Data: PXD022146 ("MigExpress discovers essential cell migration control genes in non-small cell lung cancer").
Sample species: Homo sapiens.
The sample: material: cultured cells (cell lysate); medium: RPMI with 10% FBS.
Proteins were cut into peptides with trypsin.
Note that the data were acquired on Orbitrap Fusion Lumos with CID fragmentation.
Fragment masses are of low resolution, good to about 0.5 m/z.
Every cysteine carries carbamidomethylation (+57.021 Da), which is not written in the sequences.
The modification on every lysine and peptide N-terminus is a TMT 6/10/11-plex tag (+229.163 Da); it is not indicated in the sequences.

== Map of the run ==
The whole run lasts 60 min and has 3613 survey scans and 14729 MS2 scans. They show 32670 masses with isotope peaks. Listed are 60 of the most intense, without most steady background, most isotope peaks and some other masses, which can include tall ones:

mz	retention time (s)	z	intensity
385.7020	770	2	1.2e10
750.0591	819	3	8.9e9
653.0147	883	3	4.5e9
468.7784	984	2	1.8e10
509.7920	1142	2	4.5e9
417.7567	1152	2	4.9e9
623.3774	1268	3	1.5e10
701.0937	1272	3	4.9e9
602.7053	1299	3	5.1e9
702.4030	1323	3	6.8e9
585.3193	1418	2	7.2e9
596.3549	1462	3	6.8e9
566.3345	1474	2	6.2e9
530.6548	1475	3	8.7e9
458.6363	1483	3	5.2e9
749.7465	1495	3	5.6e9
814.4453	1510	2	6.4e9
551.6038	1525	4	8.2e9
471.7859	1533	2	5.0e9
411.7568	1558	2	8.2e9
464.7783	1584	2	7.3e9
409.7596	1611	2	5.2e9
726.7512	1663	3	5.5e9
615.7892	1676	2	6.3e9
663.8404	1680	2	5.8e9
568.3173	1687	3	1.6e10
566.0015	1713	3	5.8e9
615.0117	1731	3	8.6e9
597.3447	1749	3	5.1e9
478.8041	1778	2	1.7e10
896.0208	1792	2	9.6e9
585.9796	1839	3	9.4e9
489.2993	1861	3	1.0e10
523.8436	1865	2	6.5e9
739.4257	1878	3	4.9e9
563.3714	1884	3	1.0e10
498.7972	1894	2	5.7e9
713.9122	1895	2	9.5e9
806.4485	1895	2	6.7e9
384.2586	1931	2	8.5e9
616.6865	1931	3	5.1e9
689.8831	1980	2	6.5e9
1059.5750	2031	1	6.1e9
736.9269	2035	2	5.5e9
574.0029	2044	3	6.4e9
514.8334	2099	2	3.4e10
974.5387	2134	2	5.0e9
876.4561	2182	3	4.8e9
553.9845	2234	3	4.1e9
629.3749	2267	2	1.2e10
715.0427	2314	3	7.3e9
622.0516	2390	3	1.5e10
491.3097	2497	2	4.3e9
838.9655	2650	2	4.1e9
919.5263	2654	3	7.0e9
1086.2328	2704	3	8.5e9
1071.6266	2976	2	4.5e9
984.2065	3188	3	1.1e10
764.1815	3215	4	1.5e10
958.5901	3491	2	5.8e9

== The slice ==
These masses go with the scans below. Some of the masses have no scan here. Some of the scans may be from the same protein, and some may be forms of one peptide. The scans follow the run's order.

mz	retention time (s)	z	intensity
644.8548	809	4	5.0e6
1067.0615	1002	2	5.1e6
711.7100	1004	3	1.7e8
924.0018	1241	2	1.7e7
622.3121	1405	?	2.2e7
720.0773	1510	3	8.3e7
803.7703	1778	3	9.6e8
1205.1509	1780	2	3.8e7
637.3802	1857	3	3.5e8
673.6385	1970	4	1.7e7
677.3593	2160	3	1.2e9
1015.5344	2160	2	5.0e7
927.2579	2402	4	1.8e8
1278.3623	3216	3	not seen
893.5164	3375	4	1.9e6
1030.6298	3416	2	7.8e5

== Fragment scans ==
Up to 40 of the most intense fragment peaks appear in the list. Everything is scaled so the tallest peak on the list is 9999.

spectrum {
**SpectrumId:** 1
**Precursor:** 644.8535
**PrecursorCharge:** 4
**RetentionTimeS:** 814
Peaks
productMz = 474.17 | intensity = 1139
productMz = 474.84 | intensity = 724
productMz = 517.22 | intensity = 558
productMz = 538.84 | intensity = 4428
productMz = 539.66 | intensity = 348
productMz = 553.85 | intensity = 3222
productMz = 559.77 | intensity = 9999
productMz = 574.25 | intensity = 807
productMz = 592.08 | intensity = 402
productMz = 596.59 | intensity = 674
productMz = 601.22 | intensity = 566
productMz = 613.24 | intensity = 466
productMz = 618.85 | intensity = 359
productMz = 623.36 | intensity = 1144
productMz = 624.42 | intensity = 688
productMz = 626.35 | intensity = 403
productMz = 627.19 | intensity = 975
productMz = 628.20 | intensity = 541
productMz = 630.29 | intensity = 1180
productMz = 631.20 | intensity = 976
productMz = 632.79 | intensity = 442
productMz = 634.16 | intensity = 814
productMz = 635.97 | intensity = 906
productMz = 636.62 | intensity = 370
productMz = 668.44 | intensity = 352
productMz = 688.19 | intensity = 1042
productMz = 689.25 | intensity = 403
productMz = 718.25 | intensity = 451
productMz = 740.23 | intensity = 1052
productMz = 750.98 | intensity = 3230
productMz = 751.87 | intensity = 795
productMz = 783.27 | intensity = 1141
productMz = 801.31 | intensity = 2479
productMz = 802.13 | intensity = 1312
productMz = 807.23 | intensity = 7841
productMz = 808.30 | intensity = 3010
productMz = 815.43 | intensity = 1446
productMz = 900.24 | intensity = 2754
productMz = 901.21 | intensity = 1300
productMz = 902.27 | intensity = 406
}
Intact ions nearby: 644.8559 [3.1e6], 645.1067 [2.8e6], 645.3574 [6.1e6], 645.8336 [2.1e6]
Marked peaks:
ion	m/z
y6²⁺	474.17
y7²⁺ +E	538.84
y10³⁺ +QKD	559.77
y12³⁺ +PD	630.29
y15³⁺ +SQN	740.23
b3 +ESQ	574.25
b4 +N	688.19
b6 +PD	900.24
b9²⁺ +QKD	750.98
b10²⁺ +E	815.43
b4 iso1	689.25
b6 iso1	901.21
First choice: ESQNPDQKDETNSIKR
Estimated probability: 98%

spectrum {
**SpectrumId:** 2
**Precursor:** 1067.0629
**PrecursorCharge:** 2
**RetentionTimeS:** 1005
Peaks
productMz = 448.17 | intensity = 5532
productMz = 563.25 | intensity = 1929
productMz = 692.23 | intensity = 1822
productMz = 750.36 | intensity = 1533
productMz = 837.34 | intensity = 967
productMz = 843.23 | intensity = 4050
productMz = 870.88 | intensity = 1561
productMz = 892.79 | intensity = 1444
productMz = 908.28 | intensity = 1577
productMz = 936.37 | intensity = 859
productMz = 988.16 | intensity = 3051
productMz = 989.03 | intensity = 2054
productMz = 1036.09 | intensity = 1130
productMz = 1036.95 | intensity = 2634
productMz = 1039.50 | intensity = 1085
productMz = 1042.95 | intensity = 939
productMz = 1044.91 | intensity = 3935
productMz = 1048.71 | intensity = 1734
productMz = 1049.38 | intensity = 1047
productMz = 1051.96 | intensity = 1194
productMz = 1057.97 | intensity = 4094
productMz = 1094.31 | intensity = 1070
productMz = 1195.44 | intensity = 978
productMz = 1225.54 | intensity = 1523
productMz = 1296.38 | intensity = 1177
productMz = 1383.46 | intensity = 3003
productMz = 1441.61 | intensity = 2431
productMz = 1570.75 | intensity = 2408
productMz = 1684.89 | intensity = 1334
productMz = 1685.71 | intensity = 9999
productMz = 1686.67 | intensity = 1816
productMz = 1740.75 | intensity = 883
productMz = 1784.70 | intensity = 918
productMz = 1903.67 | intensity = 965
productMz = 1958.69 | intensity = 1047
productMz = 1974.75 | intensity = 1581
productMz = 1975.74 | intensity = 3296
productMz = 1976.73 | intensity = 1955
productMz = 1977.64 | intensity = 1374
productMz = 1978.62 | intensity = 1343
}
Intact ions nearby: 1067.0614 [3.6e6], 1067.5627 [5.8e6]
Marked peaks:
ion	m/z
y4	448.17
y5 +D	563.25
y6 +E	692.23
y8 +SE	908.28
y10 +SV	1094.31
y11 +T	1195.44
y12 +T	1296.38
y13 +S	1383.46
y14 +K	1740.75
y14²⁺	870.88
b2 +YK	750.36
b3 +S	837.34
b5 +TT	1039.50
b7 +SV	1225.54
b9 +SE	1441.61
b10 +E	1570.75
b11 +D	1685.71
b11²⁺	843.23
b12 +V	1784.70
b12²⁺	892.79
b13²⁺ +S	936.37
parent-H2O²⁺	1057.97
b11 iso1	1686.67
First choice: YKSTTSVSEEDVSSR
Estimated probability: 99%

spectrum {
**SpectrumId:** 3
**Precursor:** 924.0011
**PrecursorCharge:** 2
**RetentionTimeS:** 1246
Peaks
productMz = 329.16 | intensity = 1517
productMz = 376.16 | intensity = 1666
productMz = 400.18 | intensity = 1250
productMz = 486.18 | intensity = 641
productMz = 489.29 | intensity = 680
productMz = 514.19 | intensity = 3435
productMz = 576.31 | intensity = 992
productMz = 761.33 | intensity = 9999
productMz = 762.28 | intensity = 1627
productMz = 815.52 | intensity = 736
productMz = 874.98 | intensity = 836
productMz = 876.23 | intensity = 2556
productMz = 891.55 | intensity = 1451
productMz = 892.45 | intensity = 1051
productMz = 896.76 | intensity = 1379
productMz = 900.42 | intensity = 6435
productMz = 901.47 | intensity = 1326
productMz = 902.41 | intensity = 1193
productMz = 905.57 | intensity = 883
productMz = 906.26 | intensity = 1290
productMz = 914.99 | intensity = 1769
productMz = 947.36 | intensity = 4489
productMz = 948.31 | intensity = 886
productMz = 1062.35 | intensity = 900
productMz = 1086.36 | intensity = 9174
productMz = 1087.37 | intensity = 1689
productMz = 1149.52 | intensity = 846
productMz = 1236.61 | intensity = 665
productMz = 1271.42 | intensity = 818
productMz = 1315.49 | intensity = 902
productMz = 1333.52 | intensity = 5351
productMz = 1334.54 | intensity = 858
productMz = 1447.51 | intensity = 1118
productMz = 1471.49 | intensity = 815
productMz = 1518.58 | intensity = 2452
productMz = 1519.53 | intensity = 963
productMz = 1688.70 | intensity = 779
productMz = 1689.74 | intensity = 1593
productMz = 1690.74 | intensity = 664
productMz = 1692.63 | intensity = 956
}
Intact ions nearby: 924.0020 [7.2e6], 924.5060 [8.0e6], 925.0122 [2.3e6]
Marked peaks:
ion	m/z
y1 +K	376.16
y2 +L	489.29
y3 +S	576.31
y5 +GQ	761.33
y6 +D	876.23
y7 +A	947.36
y8 +D	1062.35
y9 +S	1149.52
y10 +S	1236.61
y11 +P	1333.52
y12 +N	1447.51
y13 +A	1518.58
b1 +V	329.16
b2 +A	400.18
b3 +N	514.19
b7	900.42
b9 +AD	1086.36
b11 +GQ	1271.42
b13 +SL	1471.49
y11-H2O	1315.49
a3	486.18
parent-H2O²⁺	914.99
y5 iso1	762.28
b7 iso1	901.47
y7 iso1	948.31
b9 iso1	1087.37
y11 iso1	1334.54
y13 iso1	1519.53
First choice: VANPSSDADGQSLK
Estimated probability: 99%

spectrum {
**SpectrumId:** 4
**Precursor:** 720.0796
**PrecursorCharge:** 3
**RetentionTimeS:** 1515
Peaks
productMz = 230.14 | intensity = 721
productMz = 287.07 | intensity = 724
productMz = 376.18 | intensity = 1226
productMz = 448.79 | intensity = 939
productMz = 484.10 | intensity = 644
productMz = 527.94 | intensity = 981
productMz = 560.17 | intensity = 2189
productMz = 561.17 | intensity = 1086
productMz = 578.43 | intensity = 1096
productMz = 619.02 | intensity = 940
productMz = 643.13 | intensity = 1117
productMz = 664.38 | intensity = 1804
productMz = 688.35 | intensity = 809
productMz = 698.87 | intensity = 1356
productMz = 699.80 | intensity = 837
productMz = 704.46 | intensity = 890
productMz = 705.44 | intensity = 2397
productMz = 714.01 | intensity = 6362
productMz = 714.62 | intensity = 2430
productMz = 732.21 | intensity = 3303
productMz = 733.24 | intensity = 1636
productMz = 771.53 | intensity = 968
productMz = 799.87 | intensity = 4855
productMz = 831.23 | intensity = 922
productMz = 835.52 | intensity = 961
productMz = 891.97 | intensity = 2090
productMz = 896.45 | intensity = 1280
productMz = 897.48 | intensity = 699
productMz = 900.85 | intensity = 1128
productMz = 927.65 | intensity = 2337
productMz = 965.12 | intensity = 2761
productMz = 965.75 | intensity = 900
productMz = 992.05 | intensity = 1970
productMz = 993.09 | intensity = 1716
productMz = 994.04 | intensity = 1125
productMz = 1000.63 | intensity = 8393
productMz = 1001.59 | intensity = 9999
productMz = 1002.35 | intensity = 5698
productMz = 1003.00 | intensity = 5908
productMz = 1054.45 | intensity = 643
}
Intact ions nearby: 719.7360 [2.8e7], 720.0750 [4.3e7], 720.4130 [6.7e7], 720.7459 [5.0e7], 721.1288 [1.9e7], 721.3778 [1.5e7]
Marked peaks:
ion	m/z
y1 +K	376.18
y3 +YK	896.45
y3²⁺	448.79
y4²⁺ +A	484.10
y5 +S	1054.45
y5²⁺	527.94
y6²⁺ +T	578.43
y8²⁺ +TA	664.38
y10²⁺ +DV	771.53
y11²⁺ +Q	835.52
b1 +G	287.07
b4 +W[Oxidation]QD	732.21
b5 +V	831.23
b12²⁺	891.97
b11-H2O²⁺	704.46
y3 iso1	897.48
First choice: GW[Oxidation]QDVTATSAYKK
Estimated probability: 90%

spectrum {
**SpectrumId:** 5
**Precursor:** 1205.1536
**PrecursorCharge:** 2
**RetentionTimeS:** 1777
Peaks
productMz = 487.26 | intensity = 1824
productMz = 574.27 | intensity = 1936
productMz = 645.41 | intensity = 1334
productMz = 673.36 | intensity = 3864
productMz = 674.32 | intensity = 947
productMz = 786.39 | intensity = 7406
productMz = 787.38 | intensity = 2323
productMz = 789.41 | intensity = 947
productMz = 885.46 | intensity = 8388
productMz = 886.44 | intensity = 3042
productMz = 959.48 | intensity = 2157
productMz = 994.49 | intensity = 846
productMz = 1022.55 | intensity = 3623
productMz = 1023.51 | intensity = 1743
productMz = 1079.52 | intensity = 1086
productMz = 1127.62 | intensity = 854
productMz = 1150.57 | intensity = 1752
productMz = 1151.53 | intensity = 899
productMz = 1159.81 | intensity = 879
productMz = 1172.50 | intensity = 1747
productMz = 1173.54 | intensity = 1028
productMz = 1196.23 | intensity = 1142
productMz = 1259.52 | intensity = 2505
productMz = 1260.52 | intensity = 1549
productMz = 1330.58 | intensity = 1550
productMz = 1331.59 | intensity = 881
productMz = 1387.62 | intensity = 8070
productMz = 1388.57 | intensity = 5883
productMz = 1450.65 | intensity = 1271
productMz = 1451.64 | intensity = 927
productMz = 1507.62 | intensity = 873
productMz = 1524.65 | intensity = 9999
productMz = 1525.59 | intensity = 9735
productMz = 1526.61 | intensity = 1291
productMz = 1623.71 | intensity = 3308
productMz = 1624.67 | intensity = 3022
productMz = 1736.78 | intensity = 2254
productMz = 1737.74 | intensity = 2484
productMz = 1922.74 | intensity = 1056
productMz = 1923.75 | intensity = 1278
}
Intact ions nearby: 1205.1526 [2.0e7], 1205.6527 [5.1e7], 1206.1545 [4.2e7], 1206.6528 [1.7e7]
Marked peaks:
ion	m/z
y7	789.41
y9 +GL	959.48
y12 +GGV	1172.50
y13 +S	1259.52
y14 +A	1330.58
y15 +G	1387.62
y16 +H	1524.65
y17 +V	1623.71
y18 +L	1736.78
b4	574.27
b5 +V	673.36
b6 +L	786.39
b7 +V	885.46
b8 +H	1022.55
b9 +G	1079.52
b10 +A	1150.57
b14	1450.65
a5	645.41
a8	994.49
y4 or b3	487.26
b15 or y16-NH3	1507.62
parent-H2O²⁺	1196.23
b5 iso1	674.32
b6 iso1	787.38
b7 iso1	886.44
b8 iso1	1023.51
b10 iso1	1151.53
y12 iso1	1173.54
y13 iso1	1260.52
y14 iso1	1331.59
y15 iso1	1388.57
b14 iso1	1451.64
y16 iso1	1525.59
y17 iso1	1624.67
y18 iso1	1737.74
First choice: AGESVLVHGASGGVGLAACQIAR
Estimated probability: 99%

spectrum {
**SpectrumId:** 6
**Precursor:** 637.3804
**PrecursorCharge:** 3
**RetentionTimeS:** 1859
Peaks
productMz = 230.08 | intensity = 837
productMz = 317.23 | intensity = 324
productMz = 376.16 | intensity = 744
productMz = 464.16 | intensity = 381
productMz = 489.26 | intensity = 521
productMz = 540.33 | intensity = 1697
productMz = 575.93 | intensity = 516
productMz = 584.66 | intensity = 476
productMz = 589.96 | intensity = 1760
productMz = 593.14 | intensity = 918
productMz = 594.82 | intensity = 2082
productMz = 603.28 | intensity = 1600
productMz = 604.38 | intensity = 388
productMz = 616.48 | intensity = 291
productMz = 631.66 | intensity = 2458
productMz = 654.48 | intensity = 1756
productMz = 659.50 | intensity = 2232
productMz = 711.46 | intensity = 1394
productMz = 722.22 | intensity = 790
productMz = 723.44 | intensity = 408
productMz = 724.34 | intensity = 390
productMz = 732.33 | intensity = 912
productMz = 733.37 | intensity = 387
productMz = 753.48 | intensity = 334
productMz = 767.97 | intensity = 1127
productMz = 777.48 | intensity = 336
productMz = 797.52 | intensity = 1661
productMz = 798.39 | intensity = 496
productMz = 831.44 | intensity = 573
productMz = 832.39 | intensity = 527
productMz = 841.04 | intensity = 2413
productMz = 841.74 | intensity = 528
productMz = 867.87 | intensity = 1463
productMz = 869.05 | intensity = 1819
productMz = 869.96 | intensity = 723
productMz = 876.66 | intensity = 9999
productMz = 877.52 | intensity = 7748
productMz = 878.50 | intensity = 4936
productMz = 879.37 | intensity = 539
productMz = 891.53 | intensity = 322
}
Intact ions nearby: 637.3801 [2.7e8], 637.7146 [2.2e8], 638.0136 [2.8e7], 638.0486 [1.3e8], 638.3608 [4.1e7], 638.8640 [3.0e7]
Marked peaks:
ion	m/z
y1 +K	376.16
y2 +L	489.26
y3 +N	603.28
y4 +E	732.33
y5 +V	831.44
y6²⁺ +K	594.82
y7²⁺ +E	659.50
y9²⁺ +FE	797.52
b1 +S	317.23
b2 +F	464.16
b3 +E	593.14
b4 +E	722.22
b5²⁺ +K	540.33
b6²⁺ +V	589.96
b7²⁺ +E	654.48
b8²⁺ +N	711.46
b9²⁺ +L	767.97
parent-H2O³⁺	631.66
y3 iso1	604.38
y4 iso1	733.37
First choice: SFEEKVENLK
Estimated probability: 99%

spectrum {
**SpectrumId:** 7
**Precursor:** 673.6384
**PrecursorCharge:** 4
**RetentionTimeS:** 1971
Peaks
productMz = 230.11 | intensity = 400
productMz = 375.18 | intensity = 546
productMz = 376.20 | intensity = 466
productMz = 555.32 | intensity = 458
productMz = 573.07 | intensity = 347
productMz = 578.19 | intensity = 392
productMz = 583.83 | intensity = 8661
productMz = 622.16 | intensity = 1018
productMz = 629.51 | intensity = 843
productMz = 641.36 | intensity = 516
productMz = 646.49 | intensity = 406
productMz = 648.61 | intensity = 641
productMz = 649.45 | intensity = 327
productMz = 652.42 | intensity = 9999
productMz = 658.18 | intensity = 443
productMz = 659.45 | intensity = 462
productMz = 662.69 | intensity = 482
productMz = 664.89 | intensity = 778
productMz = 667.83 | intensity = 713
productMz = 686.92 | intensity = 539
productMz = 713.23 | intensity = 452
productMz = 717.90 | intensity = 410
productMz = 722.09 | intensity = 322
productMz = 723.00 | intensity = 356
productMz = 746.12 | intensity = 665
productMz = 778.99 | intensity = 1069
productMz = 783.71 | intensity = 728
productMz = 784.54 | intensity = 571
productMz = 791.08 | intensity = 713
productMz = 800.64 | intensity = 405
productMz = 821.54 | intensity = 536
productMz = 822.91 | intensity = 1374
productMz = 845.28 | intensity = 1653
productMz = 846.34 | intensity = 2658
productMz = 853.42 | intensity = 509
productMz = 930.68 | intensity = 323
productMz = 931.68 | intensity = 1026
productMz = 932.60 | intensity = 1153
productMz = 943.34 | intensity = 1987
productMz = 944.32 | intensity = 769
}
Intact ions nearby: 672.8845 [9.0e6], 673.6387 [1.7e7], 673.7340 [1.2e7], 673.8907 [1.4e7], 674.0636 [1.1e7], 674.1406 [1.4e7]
Marked peaks:
ion	m/z
y9²⁺	629.51
y10²⁺ +D	686.92
y13³⁺ +YGR	583.83
y14²⁺ +D	932.60
y14³⁺	622.16
b3 +LLV	555.32
b7	943.34
b11²⁺	717.90
b14²⁺ +LTG	853.42
b14-NH3²⁺	845.28
b7 iso1	944.32
First choice: LLVGSEDYGRDLTGVQNLRK
Estimated probability: 99%

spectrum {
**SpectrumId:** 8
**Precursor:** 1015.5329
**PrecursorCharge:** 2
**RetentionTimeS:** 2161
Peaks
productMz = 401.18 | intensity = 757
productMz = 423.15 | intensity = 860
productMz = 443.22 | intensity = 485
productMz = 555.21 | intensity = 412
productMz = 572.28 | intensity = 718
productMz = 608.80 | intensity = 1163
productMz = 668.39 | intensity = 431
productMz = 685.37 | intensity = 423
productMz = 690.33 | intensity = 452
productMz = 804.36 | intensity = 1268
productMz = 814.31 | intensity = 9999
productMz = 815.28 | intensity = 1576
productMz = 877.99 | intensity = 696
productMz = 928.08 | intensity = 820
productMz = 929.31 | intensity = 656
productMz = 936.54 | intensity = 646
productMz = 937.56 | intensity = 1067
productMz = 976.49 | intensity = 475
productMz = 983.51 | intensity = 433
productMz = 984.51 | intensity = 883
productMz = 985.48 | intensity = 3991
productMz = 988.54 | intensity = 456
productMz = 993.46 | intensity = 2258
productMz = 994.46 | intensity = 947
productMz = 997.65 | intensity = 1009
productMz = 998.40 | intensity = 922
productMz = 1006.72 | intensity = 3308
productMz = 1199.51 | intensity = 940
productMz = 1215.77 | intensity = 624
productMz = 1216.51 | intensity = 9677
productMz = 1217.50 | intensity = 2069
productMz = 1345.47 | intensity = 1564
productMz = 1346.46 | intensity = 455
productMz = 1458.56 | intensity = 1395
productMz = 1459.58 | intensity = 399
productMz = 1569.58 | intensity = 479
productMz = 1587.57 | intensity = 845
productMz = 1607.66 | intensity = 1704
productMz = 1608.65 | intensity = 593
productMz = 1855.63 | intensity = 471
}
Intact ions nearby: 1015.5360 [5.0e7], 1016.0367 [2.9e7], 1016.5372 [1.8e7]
Marked peaks:
ion	m/z
y3 +FTR	423.15
y6 +YVE	814.31
y11	1345.47
y12 +L	1458.56
y13 +E	1587.57
b2 +GR	443.22
b3 +E	572.28
b4 +L	685.37
b9	1216.51
b9²⁺	608.80
b10²⁺ +Y	690.33
b12 +VE	1607.66
b12²⁺	804.36
b13²⁺ +F	877.99
y13-H2O	1569.58
b3-NH3	555.21
b4-NH3	668.39
b7-H2O	936.54
b9-NH3	1199.51
parent-H2O²⁺	1006.72
y6 iso1	815.28
b9 iso1	1217.50
y11 iso1	1346.46
y12 iso1	1459.58
b12 iso1	1608.65
First choice: GRELPTAFDYVEFTR
Estimated probability: 99%

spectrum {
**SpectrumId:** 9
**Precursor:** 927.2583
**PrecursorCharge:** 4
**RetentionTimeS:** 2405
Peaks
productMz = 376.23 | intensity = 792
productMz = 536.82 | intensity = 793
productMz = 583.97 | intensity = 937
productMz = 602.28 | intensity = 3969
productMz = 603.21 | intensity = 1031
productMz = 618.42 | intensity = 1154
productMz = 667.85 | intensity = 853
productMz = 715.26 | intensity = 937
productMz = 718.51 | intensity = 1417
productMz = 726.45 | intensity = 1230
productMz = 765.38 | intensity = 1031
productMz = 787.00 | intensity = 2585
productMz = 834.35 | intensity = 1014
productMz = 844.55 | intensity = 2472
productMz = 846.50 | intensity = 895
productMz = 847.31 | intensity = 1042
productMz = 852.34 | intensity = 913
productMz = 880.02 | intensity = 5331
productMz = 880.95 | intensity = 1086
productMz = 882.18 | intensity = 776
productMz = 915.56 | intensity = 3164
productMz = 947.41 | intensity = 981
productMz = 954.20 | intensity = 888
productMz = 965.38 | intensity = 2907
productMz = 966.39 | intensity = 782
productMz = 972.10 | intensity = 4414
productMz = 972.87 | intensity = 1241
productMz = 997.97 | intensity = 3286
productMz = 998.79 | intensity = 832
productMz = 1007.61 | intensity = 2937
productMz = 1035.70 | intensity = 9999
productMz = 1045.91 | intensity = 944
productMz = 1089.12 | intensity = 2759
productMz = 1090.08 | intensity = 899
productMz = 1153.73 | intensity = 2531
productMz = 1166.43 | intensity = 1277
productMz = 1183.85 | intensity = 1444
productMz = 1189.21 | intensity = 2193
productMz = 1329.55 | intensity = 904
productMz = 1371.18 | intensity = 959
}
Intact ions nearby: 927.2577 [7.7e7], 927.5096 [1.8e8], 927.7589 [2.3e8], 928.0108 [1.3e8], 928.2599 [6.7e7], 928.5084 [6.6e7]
Marked peaks:
ion	m/z
y1 +K	376.23
y3 +PE	602.28
y4 +L	715.26
y5²⁺ +K	536.82
y6²⁺ +Y	618.42
y7²⁺ +V	667.85
y8²⁺ +T	718.51
y10²⁺ +DH	844.55
y11²⁺ +A	880.02
y12²⁺ +A	915.56
y13²⁺ +L	972.10
y14²⁺ +A	1007.61
y15²⁺ +Y	1089.12
y15³⁺	726.45
y16²⁺ +E	1153.73
y17²⁺ +A	1189.21
y21²⁺	1371.18
b6	852.34
b7 +I	965.38
b10 +SGG	1166.43
b11 +Y	1329.55
b13²⁺ +AE	765.38
b24³⁺	997.97
b25³⁺ +L	1035.70
b6-H2O	834.35
b7-H2O	947.41
b14²⁺ or y18³⁺	847.31
y3 iso1	603.21
b7 iso1	966.39
First choice: VFTSSTISGGYAEYALAADHTVYKLPEK
Estimated probability: 99%

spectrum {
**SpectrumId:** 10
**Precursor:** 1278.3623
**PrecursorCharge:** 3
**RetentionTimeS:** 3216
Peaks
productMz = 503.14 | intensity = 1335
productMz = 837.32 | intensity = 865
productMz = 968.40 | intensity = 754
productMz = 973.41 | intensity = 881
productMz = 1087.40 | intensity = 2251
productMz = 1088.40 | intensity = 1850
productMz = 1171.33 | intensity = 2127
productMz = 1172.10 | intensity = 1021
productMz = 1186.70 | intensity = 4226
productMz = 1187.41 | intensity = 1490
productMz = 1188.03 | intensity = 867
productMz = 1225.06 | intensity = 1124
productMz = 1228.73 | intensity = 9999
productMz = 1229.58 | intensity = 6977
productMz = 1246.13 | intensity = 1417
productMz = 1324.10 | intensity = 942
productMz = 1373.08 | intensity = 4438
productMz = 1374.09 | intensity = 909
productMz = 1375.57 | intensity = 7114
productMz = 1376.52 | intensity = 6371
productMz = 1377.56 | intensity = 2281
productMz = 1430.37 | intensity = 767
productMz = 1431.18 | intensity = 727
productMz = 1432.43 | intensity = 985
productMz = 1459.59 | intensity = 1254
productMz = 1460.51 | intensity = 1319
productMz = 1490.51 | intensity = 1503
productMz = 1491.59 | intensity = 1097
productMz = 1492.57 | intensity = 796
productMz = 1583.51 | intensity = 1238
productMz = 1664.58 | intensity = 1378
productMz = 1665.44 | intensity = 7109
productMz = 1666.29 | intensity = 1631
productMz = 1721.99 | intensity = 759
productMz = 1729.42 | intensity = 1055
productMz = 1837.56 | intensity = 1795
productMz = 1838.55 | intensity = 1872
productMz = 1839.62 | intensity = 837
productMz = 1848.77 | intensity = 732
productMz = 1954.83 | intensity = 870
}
Marked peaks:
ion	m/z
y5	837.32
y6 +M	968.40
y9 +PFY	1375.57
y10 +D	1490.51
y16²⁺	1186.70
y20²⁺	1373.08
y21²⁺ +D	1430.37
b2 +CL	503.14
b7	1087.40
b11	1459.59
b17²⁺	1171.33
b18²⁺ +D	1228.73
b21²⁺ +PFY	1432.43
b25²⁺ or y25²⁺	1664.58
b7 iso1	1088.40
y9 iso1	1376.52
b11 iso1	1460.51
y10 iso1	1491.59
First choice: CLPVCIDVGTDNIALLKDPFYMGLYQK picked at isotope +2
Estimated probability: 65%
Other candidates: CLPVCIDVGTDN[Deamidated]IALLKDPFYMGLYQK picked at isotope +1 25%

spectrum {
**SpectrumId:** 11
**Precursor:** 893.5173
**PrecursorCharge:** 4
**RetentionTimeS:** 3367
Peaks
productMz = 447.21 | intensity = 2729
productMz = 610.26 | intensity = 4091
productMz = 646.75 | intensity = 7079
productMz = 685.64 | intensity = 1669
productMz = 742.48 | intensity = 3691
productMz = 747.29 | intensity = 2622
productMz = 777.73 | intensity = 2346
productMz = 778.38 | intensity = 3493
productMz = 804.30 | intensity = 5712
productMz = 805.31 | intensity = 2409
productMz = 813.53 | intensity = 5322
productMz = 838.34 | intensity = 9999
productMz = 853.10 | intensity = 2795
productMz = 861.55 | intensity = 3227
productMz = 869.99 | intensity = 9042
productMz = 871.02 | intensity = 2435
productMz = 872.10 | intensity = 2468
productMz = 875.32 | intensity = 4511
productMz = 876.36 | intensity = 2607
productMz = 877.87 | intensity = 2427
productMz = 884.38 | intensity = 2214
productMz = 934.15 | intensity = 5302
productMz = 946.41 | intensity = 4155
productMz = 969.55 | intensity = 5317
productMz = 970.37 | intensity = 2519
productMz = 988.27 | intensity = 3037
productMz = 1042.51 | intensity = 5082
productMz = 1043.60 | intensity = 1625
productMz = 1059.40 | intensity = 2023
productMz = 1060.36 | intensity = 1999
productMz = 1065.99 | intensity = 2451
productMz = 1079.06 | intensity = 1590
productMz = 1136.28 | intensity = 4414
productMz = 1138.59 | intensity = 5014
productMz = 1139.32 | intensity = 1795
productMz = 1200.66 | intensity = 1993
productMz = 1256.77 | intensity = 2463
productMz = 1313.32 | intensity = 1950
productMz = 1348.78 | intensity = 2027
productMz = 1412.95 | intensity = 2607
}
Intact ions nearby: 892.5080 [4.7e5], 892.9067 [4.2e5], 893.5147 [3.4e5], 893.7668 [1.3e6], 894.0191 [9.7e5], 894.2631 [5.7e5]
Marked peaks:
ion	m/z
y2 +AK	447.21
y3 +Y	610.26
y4 +H	747.29
y5 +G	804.30
y6 +A	875.32
y7 +A	946.41
y8 +I	1059.40
y14²⁺	853.10
b6	884.38
b9²⁺ +EKI	742.48
b10²⁺ +A	778.38
b11²⁺ +A	813.53
b12²⁺ +L	869.99
b13²⁺ +Q	934.15
b14²⁺ +A	969.55
b16²⁺ +FA	1079.06
b17²⁺ +D	1136.28
b18²⁺ +Q	1200.66
b19²⁺ +L	1256.77
b20²⁺ +I	1313.32
b21²⁺ +A	1348.78
b23²⁺ +AG	1412.95
b26³⁺ +HYA	1065.99
y5 iso1	805.31
y6 iso1	876.36
First choice: AINVQEEKIAALQAFADQLIAAGHYAK
Estimated probability: 99%

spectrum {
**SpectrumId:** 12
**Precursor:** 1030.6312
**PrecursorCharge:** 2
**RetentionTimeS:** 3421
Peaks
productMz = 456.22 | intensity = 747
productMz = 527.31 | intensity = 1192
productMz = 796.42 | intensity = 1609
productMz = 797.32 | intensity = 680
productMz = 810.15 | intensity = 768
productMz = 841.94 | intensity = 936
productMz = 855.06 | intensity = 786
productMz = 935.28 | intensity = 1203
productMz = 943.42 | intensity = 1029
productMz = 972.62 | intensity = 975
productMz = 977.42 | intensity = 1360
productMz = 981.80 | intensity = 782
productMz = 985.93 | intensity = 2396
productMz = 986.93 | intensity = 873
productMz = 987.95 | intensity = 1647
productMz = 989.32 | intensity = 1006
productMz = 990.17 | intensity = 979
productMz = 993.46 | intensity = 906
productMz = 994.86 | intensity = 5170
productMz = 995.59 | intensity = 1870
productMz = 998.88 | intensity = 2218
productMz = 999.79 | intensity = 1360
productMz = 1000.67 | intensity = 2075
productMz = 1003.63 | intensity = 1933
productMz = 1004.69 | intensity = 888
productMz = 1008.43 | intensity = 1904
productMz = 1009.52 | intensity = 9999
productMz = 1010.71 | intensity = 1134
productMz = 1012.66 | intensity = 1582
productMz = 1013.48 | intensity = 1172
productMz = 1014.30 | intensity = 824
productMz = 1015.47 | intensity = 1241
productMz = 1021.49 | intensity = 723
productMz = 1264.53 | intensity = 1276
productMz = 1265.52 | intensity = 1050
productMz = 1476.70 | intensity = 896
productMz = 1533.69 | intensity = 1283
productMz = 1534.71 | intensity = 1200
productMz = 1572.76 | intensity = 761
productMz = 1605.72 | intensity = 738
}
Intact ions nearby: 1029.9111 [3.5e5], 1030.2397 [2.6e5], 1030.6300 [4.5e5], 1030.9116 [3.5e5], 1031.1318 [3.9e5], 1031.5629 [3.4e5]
Marked peaks:
ion	m/z
y6	935.28
y9 +TEV	1264.53
y11 +PD	1476.70
y12 +G	1533.69
b2 +LL	456.22
b3 +A	527.31
b6 +GPD	796.42
b8-H2O	1008.43
parent-H2O²⁺	1021.49
b6 iso1	797.32
y9 iso1	1265.52
y12 iso1	1534.71
First choice: LLAGPDTEVLSFVLK
Estimated probability: 90%

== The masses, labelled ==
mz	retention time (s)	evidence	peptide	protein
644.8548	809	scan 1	ESQNPDQKDETNSIKR	MGA
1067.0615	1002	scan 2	YKSTTSVSEEDVSSR	PAWR
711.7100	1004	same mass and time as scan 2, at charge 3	YKSTTSVSEEDVSSR	PAWR
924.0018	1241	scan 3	VANPSSDADGQSLK	MGA
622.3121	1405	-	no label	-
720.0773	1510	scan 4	GW[Oxidation]QDVTATSAYKK	TPD52
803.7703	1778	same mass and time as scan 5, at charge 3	AGESVLVHGASGGVGLAACQIAR	CRYZ
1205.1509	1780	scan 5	AGESVLVHGASGGVGLAACQIAR	CRYZ
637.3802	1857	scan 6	SFEEKVENLK	TPD52
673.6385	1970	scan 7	LLVGSEDYGRDLTGVQNLRK	SPTAN1
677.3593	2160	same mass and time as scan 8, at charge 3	GRELPTAFDYVEFTR	SPTAN1
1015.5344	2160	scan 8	GRELPTAFDYVEFTR	SPTAN1
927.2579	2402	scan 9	VFTSSTISGGYAEYALAADHTVYKLPEK	CRYZ
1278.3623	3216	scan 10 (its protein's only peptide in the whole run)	CLPVCIDVGTDNIALLKDPFYMGLYQK picked at isotope +2 (uncertain)	ME2 (rests on one peptide)
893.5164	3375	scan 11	AINVQEEKIAALQAFADQLIAAGHYAK	SPTAN1
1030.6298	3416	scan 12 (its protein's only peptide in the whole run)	LLAGPDTEVLSFVLK	RASSF5 (rests on one peptide)

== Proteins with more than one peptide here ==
- Scans 1 and 3: 2 peptides of MAX gene-associated protein (MGA, Q8IWI9). These scans cover residues 1971-1986 and 2996-3009 of its 3065 residues.
- Scans 4 and 6: 2 peptides of Tumor protein D52 (TPD52, P55327). These scans cover residues 126-138 and 176-185 of its 224 residues.
- Scans 5 and 9: 2 peptides of Quinone oxidoreductase (CRYZ, Q08257). These scans cover residues 93-120 and 148-170 of its 329 residues.
- Scans 7, 8 and 11: 3 peptides of Spectrin alpha chain, non-erythrocytic 1 (SPTAN1, Q13813). These scans cover residues 1493-1519, 1785-1804 and 2453-2467 of its 2472 residues.